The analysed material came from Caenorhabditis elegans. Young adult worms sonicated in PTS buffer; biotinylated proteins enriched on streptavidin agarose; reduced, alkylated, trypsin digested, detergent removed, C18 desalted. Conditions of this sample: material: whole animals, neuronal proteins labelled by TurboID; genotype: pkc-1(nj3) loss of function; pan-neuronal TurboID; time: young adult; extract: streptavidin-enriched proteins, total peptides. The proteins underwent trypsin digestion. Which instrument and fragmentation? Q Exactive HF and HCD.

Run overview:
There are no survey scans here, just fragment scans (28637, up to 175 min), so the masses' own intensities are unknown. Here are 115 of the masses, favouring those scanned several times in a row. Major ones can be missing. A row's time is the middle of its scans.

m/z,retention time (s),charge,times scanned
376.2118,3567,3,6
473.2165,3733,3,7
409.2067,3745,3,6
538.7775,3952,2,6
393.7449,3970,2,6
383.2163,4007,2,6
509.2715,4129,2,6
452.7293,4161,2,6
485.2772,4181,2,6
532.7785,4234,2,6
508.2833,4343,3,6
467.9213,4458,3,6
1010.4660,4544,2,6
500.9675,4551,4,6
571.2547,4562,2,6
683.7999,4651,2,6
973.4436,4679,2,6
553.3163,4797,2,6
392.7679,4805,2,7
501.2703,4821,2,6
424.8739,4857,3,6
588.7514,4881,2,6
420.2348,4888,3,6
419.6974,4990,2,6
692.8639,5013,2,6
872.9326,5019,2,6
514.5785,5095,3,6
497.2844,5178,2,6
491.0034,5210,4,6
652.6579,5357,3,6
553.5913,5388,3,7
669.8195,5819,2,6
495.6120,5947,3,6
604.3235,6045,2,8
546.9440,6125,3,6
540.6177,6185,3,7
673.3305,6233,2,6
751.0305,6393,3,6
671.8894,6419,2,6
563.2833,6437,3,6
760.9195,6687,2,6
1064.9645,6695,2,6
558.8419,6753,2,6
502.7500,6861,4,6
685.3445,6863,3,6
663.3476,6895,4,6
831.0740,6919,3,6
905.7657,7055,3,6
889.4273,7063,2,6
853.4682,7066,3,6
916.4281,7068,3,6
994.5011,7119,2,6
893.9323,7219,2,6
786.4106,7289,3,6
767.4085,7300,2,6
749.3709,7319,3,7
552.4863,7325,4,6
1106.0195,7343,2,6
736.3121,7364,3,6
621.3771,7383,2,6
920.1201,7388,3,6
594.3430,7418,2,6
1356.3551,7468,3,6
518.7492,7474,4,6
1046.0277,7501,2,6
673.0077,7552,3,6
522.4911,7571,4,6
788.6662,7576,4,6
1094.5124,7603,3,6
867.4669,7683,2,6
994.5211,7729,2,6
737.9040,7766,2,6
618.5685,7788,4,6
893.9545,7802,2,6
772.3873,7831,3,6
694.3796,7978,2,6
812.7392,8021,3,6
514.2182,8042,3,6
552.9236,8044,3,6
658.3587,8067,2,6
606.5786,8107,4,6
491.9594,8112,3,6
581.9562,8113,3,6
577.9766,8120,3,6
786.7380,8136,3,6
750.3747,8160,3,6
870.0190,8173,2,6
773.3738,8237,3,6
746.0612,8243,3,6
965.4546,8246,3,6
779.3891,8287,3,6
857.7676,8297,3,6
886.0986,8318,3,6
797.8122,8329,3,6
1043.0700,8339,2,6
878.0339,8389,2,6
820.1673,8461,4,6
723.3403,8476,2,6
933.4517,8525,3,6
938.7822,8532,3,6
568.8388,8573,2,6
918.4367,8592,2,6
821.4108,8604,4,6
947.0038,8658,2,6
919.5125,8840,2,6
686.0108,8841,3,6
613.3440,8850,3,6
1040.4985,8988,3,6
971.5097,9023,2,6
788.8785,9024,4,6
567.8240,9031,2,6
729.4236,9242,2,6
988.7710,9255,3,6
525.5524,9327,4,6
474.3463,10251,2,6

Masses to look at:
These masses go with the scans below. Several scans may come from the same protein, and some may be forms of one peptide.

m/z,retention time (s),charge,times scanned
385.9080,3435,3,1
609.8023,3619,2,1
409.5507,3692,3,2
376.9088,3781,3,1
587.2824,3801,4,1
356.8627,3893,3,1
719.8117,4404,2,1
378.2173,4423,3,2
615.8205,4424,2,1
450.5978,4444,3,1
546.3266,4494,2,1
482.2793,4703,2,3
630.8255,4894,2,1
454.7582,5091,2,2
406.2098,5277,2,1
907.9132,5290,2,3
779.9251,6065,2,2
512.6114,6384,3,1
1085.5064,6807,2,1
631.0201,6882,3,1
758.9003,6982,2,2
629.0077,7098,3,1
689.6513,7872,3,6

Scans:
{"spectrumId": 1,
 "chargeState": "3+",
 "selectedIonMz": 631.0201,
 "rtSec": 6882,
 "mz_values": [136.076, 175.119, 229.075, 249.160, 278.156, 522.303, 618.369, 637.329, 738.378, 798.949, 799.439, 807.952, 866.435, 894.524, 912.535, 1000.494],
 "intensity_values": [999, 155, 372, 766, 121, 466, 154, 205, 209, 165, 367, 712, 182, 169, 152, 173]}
Top candidate: LYPRPVVSLQTDSFLR (high, 90%)
Protein: MAP kinase-activating death domain protein (aex-3, O02626)
Assigned peaks: {"175.119": "y1", "522.303": "y4", "637.329": "y5", "738.378": "y6", "866.435": "y7", "807.952": "y14^2", "912.535": "b8", "798.949": "y14-18^2", "799.439": "y14-17^2", "894.524": "b8-18", "249.160": "a2", "136.076": "imm(Y)"}

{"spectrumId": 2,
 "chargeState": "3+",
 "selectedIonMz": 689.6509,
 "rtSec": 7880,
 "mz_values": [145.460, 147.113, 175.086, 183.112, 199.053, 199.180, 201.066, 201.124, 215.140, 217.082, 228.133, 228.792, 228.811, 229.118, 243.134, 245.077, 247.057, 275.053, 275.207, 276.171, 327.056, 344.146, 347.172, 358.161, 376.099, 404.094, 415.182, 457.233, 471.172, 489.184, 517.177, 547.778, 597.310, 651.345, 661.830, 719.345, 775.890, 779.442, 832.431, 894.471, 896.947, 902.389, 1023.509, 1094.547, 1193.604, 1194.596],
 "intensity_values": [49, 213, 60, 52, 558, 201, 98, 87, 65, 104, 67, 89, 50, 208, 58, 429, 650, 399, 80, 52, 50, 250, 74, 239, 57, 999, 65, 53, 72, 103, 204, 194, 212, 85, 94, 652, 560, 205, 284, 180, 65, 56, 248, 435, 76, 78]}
Top candidate: unknown

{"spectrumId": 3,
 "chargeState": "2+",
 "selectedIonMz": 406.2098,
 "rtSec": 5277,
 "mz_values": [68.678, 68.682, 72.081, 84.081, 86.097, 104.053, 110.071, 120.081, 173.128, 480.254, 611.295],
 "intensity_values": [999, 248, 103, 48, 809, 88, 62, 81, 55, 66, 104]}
Top candidate: LSMASFR (high, 90%)
Protein: Ufm1-specific protease (odr-8, Q94218)
Assigned peaks: {"480.254": "y4", "611.295": "y5", "173.128": "a2", "86.097": "imm(L/I)", "104.053": "imm(M)", "120.081": "imm(F)"}

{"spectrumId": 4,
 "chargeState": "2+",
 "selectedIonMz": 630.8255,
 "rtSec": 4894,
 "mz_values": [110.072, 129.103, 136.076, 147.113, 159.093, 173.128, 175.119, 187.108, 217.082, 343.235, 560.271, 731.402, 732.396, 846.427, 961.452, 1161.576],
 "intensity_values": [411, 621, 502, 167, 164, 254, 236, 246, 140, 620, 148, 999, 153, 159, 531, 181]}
Top candidate: VSLDDPSTAISR (very high, 99%)
Protein: Guanine nucleotide-binding protein G(s) subunit alpha (gsa-1, Q7KPV0)
Assigned peaks: {"175.119": "y1", "731.402": "y7", "846.427": "y8", "961.452": "y9", "1161.576": "y11", "187.108": "b2"}

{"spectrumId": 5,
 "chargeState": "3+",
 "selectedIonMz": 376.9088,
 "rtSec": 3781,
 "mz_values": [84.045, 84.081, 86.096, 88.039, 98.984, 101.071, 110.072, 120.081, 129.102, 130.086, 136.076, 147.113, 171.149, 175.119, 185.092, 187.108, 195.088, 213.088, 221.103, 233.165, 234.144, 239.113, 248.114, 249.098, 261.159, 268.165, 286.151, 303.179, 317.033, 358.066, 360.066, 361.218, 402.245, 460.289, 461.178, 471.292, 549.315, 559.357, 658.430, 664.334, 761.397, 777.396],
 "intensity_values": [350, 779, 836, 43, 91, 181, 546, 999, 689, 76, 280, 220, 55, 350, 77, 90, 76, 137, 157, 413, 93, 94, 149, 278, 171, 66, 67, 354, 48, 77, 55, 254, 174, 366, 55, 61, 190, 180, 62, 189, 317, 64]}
Top candidate: KVDKVVVSVR (high, 90%)
Protein: Mitochondrial Ribosomal Protein, Large (mrpl-39, Q4W5T0)
Assigned peaks: {"175.119": "y1", "361.218": "y3", "460.289": "y4", "559.357": "y5", "658.430": "y6", "471.292": "b4", "84.081": "imm(K-17)", "88.039": "imm(D)"}

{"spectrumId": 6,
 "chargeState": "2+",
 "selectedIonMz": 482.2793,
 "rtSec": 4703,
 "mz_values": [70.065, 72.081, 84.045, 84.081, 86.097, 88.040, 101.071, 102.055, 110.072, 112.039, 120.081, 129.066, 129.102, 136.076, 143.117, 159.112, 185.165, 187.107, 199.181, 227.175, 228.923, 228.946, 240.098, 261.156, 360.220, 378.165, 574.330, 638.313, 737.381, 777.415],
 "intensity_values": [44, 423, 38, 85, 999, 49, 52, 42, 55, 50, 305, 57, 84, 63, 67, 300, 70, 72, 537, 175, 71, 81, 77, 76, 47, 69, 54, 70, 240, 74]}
Top candidate: LIVYDVNK (high, 95%)
Protein: Probable 3-hydroxyisobutyrate dehydrogenase, mitochondrial (B0250.5, Q9XTI0)
Assigned peaks: {"261.156": "y2", "360.220": "y3", "638.313": "y5", "737.381": "y6", "227.175": "b2", "129.102": "y1-18", "199.181": "a2", "378.165": "internal VYD", "72.081": "imm(V)", "84.081": "imm(K-17)", "86.097": "imm(L/I)", "88.040": "imm(D)", "136.076": "imm(Y)"}

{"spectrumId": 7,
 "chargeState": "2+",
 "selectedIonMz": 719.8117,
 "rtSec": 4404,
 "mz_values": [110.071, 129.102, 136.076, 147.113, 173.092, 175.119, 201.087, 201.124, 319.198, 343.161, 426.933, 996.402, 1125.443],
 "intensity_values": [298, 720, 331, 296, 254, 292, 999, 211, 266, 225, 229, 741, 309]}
Top candidate: AEIEC(cam)DC(cam)LETAK (high, 90%)
Protein: Nuclear Pore complex Protein (npp-3, Q21436)
Assigned peaks: {"147.113": "y1", "319.198": "y3", "996.402": "y8", "1125.443": "y9", "201.087": "b2", "129.102": "y1-18", "201.124": "y2-17", "173.092": "a2"}

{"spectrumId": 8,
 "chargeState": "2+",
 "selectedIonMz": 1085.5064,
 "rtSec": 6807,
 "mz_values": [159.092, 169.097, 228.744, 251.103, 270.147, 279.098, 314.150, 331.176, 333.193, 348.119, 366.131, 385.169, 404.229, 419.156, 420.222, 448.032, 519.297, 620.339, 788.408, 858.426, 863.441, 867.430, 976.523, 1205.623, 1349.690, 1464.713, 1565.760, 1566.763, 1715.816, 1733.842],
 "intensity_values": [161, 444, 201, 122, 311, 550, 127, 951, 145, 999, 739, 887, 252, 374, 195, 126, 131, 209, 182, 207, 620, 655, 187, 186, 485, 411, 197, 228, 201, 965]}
Top candidate: unassigned

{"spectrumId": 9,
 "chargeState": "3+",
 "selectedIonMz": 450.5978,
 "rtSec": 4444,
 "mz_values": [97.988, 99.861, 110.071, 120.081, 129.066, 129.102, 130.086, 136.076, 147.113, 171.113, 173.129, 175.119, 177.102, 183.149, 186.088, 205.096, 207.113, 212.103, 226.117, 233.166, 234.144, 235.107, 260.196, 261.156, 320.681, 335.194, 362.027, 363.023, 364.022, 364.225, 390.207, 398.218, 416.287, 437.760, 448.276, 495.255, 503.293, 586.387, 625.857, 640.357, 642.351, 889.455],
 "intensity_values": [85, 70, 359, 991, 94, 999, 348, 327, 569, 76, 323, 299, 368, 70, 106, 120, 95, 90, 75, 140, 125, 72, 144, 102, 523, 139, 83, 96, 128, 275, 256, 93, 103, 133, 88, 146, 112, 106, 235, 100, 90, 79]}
Top candidate: VKREELFITSK (very high, 99%)
Protein: NADP-dependent oxidoreductase domain-containing protein (CELE_Y39G8B.1, Q9NAI5)
Assigned peaks: {"147.113": "y1", "234.144": "y2", "335.194": "y3", "448.276": "y4", "625.857": "y10^2", "642.351": "b5", "129.102": "y1-18", "130.086": "y1-17", "120.081": "imm(F)"}

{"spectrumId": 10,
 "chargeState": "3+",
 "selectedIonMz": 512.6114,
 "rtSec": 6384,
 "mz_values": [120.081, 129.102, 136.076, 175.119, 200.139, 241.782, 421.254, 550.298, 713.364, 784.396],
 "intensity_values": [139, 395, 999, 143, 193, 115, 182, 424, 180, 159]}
Top candidate: NILKDPAAYEVFR (high, 90%)
Protein: RIIa domain-containing protein (CELE_F39H12.3, Q20199)
Assigned peaks: {"175.119": "y1", "421.254": "y3", "550.298": "y4", "713.364": "y5", "784.396": "y6", "200.139": "a2", "120.081": "imm(F)", "136.076": "imm(Y)"}

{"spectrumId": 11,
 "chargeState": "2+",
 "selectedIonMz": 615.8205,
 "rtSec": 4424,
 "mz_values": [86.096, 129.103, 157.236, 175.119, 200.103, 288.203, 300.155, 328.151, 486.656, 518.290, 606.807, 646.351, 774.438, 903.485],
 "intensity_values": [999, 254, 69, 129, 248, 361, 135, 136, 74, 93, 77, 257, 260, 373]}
Top candidate: (ac)-GDIEKQTEIR (very high, 99%)
Protein: Large ribosomal subunit protein uL5B (rpl-11.2, Q19162)
Assigned peaks: {"175.119": "y1", "288.203": "y2", "518.290": "y4", "646.351": "y5", "774.438": "y6", "903.485": "y7", "328.151": "b3", "300.155": "a3", "606.807": "precursor-18^2", "86.096": "imm(L/I)"}

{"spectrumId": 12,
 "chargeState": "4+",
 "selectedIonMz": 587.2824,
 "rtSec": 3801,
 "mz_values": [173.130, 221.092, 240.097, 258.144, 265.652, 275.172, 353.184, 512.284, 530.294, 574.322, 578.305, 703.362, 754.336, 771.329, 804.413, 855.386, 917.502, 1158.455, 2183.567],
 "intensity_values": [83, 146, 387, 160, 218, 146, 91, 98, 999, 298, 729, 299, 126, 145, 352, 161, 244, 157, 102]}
Top candidate: RPGTEDDEEEKQTTSIPGTQK (low, 60%)
Protein: Vacuolar protein sorting-associated protein 26 (vps-26, O01258), if the peptide is right
Assigned peaks: {"275.172": "y2", "530.294": "y5", "265.652": "y5^2", "771.329": "b7", "1158.455": "b10", "258.144": "y2-17", "512.284": "y5-18"}
Apparently also in the isolation window: QQLTEAEVQK (2+), giving y5 574.322, y6 703.362, y7 804.413, y8 917.502

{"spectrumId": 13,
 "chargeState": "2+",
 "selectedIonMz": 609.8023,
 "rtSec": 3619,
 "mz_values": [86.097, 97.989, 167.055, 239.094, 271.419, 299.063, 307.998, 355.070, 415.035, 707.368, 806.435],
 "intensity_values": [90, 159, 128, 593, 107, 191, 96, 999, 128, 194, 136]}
Top candidate: (pyro)-QATEVTDSTRK (low, 60%)
Protein: phenylalanine--tRNA ligase (fars-1, Q9GYS8), if the peptide is right
Assigned peaks: {"707.368": "y6", "806.435": "y7"}

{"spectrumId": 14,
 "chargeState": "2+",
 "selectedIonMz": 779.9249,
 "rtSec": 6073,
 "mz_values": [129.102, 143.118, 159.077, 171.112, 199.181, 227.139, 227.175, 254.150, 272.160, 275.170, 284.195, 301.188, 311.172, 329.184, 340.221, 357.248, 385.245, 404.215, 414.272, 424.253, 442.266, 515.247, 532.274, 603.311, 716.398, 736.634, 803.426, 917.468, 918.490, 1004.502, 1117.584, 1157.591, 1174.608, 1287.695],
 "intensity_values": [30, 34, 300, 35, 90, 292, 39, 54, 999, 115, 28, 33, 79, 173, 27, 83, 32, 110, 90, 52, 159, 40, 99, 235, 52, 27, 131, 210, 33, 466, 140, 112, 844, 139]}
Top candidate: SALIGLSNSLAQEGAK (very high, 99%)
Protein: SCP2 domain-containing protein (dhs-28, Q21481)
Assigned peaks: {"275.170": "y3", "404.215": "y4", "532.274": "y5", "603.311": "y6", "716.398": "y7", "803.426": "y8", "917.468": "y9", "1004.502": "y10", "1117.584": "y11", "1174.608": "y12", "1287.695": "y13", "159.077": "b2", "272.160": "b3", "385.245": "b4", "442.266": "b5", "129.102": "y1-18", "515.247": "y5-17", "1157.591": "y12-17", "254.150": "b3-18", "424.253": "b5-18", "357.248": "a4", "414.272": "a5", "143.118": "internal IG-28", "171.112": "internal IG", "199.181": "internal LI-28", "227.175": "internal LI", "284.195": "internal LIG"}

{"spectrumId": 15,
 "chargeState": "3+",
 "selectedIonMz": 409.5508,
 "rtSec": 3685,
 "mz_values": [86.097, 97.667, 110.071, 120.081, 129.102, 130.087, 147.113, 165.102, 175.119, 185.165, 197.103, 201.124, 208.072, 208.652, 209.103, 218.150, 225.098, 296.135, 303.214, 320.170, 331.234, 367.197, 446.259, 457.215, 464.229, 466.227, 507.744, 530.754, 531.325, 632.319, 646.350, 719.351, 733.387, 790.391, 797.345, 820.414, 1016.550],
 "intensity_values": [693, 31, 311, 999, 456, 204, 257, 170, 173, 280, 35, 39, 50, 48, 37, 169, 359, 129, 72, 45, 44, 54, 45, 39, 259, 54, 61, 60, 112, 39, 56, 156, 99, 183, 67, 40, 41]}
Top candidate: VISHASADDIAK (very high, 99%)
Protein: SCP2 domain-containing protein (dhs-28, Q21481)
Assigned peaks: {"147.113": "y1", "218.150": "y2", "331.234": "y3", "446.259": "y4", "632.319": "y6", "719.351": "y7", "790.391": "y8", "464.229": "y9^2", "507.744": "y10^2", "129.102": "y1-18", "130.087": "y1-17", "201.124": "y2-17", "185.165": "a2", "197.103": "internal SH-28", "209.103": "internal HA", "225.098": "internal SH", "296.135": "internal SHA", "86.097": "imm(L/I)", "110.071": "imm(H)"}

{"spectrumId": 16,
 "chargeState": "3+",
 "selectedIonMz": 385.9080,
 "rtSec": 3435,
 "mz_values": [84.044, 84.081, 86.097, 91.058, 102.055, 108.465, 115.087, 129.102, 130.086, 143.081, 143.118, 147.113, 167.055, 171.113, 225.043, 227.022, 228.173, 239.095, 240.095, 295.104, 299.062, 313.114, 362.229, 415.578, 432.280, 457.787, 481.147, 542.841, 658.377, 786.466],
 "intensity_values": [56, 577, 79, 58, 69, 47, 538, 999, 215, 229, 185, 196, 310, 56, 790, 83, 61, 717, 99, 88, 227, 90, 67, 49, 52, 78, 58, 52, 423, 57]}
Top candidate: AAVKKPEATLK (very high, 99%)
Protein: ATP synthase subunit epsilon, mitochondrial (hpo-18, O16298)
Assigned peaks: {"147.113": "y1", "432.280": "y4", "658.377": "y6", "786.466": "y7", "457.787": "y8^2", "542.841": "y10^2", "362.229": "y10^3", "143.081": "b2", "129.102": "y1-18", "130.086": "y1-17", "115.087": "a2", "84.044": "imm(E-18)", "84.081": "imm(K-17)", "86.097": "imm(L/I)", "102.055": "imm(E)"}

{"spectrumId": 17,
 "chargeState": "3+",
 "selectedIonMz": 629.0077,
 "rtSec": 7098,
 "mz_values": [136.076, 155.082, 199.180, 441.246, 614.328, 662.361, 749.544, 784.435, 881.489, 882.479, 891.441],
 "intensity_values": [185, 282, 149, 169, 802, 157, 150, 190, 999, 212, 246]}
Top candidate: KVEMFAANLPGLPDNIR (high, 90%)
Protein: Strictosidine synthase conserved region domain-containing protein (CELE_F57C2.5, O62265)
Assigned peaks: {"614.328": "y5", "784.435": "y7", "881.489": "y8", "441.246": "y8^2", "891.441": "b8", "155.082": "internal PG"}

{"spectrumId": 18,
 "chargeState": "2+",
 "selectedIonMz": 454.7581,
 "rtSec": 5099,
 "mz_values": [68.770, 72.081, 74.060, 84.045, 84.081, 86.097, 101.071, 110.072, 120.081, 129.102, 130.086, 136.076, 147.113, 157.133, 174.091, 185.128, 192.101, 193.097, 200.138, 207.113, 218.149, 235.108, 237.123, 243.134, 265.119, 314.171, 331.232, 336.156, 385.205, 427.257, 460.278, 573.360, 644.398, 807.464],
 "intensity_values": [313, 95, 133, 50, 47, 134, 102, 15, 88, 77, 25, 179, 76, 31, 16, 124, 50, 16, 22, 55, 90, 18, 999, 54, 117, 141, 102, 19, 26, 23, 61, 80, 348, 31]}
Top candidate: TYALELAK (very high, 99%)
Protein: SCP2 domain-containing protein (dhs-28, Q21481)
Assigned peaks: {"147.113": "y1", "218.149": "y2", "331.232": "y3", "460.278": "y4", "573.360": "y5", "644.398": "y6", "807.464": "y7", "265.119": "b2", "336.156": "b3", "129.102": "y1-18", "130.086": "y1-17", "200.138": "y2-18", "74.060": "a1", "237.123": "a2", "157.133": "internal AL-28", "185.128": "internal AL", "207.113": "internal YA-28", "235.108": "internal YA", "243.134": "internal LE", "314.171": "internal ALE", "427.257": "internal ALEL", "84.045": "imm(E-18)", "84.081": "imm(K-17)", "86.097": "imm(L/I)", "136.076": "imm(Y)"}

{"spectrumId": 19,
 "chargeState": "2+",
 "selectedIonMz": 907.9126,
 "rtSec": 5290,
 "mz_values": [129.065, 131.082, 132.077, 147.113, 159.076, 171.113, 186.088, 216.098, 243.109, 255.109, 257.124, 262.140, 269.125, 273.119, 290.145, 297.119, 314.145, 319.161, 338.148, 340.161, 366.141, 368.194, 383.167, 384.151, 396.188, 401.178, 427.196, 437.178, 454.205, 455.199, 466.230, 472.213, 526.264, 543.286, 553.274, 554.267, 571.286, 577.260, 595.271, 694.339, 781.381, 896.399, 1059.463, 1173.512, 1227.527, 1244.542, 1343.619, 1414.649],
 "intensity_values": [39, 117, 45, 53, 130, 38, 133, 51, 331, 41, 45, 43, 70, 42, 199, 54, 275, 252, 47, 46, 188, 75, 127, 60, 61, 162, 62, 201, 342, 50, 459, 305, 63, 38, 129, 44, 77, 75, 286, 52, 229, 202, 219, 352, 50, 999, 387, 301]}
Top candidate: SAGGQAVANYDSVEFGDK (very high, 99%)
Protein: SCP2 domain-containing protein (dhs-28, Q21481)
Assigned peaks: {"147.113": "y1", "262.140": "y2", "319.161": "y3", "466.230": "y4", "595.271": "y5", "694.339": "y6", "896.399": "y8", "1059.463": "y9", "1173.512": "y10", "1244.542": "y11", "1343.619": "y12", "1414.649": "y13", "159.076": "b2", "216.098": "b3", "273.119": "b4", "401.178": "b5", "472.213": "b6", "571.286": "b7", "577.260": "y5-18", "1227.527": "y11-17", "255.109": "b4-18", "383.167": "b5-18", "384.151": "b5-17", "454.205": "b6-18", "553.274": "b7-18", "131.082": "a2", "543.286": "a7", "129.065": "internal AG", "171.113": "internal AV", "186.088": "internal GQ", "243.109": "internal GGQ", "257.124": "internal GQA", "314.145": "internal AGGQ"}

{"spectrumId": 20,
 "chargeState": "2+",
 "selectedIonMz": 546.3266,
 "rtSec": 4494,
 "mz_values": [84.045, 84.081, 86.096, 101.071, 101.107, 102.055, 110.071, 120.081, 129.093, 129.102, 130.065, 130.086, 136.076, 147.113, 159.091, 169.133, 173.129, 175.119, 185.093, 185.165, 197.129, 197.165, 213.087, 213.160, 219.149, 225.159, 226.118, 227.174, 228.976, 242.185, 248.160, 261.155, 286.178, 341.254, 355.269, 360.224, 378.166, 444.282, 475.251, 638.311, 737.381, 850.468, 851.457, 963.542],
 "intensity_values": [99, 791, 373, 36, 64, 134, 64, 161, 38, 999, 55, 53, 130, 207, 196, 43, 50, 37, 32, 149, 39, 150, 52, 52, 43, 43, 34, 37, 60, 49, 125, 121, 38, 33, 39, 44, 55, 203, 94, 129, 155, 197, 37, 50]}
Compared with scan 6, the neutral mass is about 128.09 Da heavier. Recurring here: scan 6's y2, y3, y5 and y6. Shifted by that mass: scan 6's b2 to 355.269 (b3 here).
Top candidate: KLIVYDVNK (very high, 99%)
Protein: Probable 3-hydroxyisobutyrate dehydrogenase, mitochondrial (B0250.5, Q9XTI0)
Assigned peaks: {"147.113": "y1", "261.155": "y2", "360.224": "y3", "475.251": "y4", "638.311": "y5", "737.381": "y6", "850.468": "y7", "963.542": "y8", "242.185": "b2", "355.269": "b3", "129.102": "y1-18", "130.086": "y1-17", "225.159": "b2-17", "101.107": "a1", "378.166": "internal VYD", "84.081": "imm(K-17)", "86.096": "imm(L/I)", "136.076": "imm(Y)"}

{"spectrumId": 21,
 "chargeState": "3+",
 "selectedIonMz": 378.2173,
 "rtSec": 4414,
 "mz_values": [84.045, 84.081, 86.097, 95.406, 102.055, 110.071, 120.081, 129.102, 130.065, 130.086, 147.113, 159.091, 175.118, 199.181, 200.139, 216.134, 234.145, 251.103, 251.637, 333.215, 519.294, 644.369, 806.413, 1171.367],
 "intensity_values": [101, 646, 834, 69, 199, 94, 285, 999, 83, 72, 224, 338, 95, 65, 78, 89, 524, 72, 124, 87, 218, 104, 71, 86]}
Top candidate: unassigned

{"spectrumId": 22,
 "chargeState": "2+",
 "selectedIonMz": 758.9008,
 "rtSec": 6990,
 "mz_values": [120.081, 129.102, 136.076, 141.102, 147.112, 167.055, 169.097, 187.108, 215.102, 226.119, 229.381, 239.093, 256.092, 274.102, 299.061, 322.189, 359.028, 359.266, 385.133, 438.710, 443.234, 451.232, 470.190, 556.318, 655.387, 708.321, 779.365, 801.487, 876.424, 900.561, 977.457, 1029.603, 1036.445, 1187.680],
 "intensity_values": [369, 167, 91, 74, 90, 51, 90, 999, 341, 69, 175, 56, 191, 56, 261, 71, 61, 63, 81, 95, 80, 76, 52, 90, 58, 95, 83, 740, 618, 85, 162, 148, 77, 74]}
Top candidate: DVDGTEVPTLMLVK (very high, 99%)
Protein: Translationally-controlled tumor protein homolog (tct-1, Q93573)
Assigned peaks: {"147.112": "y1", "359.266": "y3", "801.487": "y7", "900.561": "y8", "1029.603": "y9", "1187.680": "y11", "215.102": "b2", "129.102": "y1-18", "470.190": "b5-18", "187.108": "a2", "256.092": "internal DGT-18", "274.102": "internal DGT", "443.234": "internal PTLM", "556.318": "internal PTLML", "655.387": "internal PTLMLV"}

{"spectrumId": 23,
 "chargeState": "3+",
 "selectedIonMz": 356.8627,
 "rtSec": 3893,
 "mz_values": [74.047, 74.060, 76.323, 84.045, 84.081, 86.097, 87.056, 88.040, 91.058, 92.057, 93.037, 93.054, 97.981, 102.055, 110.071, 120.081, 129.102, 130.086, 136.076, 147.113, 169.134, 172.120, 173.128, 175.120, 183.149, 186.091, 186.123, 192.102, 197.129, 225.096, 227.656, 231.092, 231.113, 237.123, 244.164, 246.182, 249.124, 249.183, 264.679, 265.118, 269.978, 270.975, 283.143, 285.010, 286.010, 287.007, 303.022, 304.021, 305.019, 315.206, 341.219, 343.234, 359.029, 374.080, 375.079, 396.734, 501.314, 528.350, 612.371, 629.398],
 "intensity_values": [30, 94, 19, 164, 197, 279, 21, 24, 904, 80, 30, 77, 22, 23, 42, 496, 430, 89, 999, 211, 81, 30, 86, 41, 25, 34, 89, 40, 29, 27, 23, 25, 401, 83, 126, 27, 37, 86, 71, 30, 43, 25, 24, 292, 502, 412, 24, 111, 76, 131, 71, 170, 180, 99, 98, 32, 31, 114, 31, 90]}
Top candidate: EFYTGKPVK (very high, 99%)
Protein: Translocon-associated protein subunit alpha (trap-1, Q95XT5)
Assigned peaks: {"147.113": "y1", "74.060": "y1^2", "246.182": "y2", "343.234": "y3", "172.120": "y3^2", "528.350": "y5", "264.679": "y5^2", "629.398": "y6", "315.206": "y6^2", "396.734": "y7^2", "129.102": "y1-18", "130.086": "y1-17", "227.656": "y4-17^2", "612.371": "y6-17", "102.055": "a1", "249.124": "a2", "84.045": "imm(E-18)", "84.081": "imm(K-17)", "120.081": "imm(F)", "136.076": "imm(Y)"}

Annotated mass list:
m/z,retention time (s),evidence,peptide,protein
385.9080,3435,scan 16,AAVKKPEATLK,hpo-18
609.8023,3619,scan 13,(pyro)-QATEVTDSTRK (uncertain),"fars-1, if the peptide is right"
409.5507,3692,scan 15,VISHASADDIAK,dhs-28
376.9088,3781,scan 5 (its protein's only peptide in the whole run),KVDKVVVSVR,mrpl-39 (rests on one peptide)
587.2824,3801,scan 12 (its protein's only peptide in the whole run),RPGTEDDEEEKQTTSIPGTQK (uncertain),"vps-26, if the peptide is right (rests on one peptide)"
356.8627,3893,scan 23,EFYTGKPVK,trap-1
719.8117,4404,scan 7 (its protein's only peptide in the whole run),AEIEC(cam)DC(cam)LETAK,npp-3 (rests on one peptide)
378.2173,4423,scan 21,unlabelled,-
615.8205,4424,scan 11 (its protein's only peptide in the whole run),(ac)-GDIEKQTEIR,rpl-11.2 (rests on one peptide)
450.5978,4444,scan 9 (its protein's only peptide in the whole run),VKREELFITSK,NADP-dependent oxidoreductase domain-containing protein (Q9NAI5) (rests on one peptide)
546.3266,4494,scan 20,KLIVYDVNK,B0250.5
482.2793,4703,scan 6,LIVYDVNK,B0250.5
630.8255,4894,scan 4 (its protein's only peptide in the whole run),VSLDDPSTAISR,gsa-1 (rests on one peptide)
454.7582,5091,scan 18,TYALELAK,dhs-28
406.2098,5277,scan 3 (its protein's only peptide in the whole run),LSMASFR,odr-8 (rests on one peptide)
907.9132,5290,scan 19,SAGGQAVANYDSVEFGDK,dhs-28
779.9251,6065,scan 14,SALIGLSNSLAQEGAK,dhs-28
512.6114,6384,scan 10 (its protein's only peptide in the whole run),NILKDPAAYEVFR,RIIa domain-containing protein (Q20199) (rests on one peptide)
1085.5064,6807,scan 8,unlabelled,-
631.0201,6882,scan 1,LYPRPVVSLQTDSFLR,aex-3
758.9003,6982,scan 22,DVDGTEVPTLMLVK,tct-1
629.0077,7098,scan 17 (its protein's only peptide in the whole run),KVEMFAANLPGLPDNIR,Strictosidine synthase conserved region domain-containing protein (O62265) (rests on one peptide)
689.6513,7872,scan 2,unlabelled,-

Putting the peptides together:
- Scans 6 and 20: 2 peptides of Probable 3-hydroxyisobutyrate dehydrogenase, mitochondrial (B0250.5, Q9XTI0). These scans cover residues 26-34 of its 299 residues.
- Scans 14, 15, 18 and 19: 4 peptides of SCP2 domain-containing protein (dhs-28, Q21481). These scans cover residues 22-29, 62-79, 167-182 and 254-265 of its 436 residues.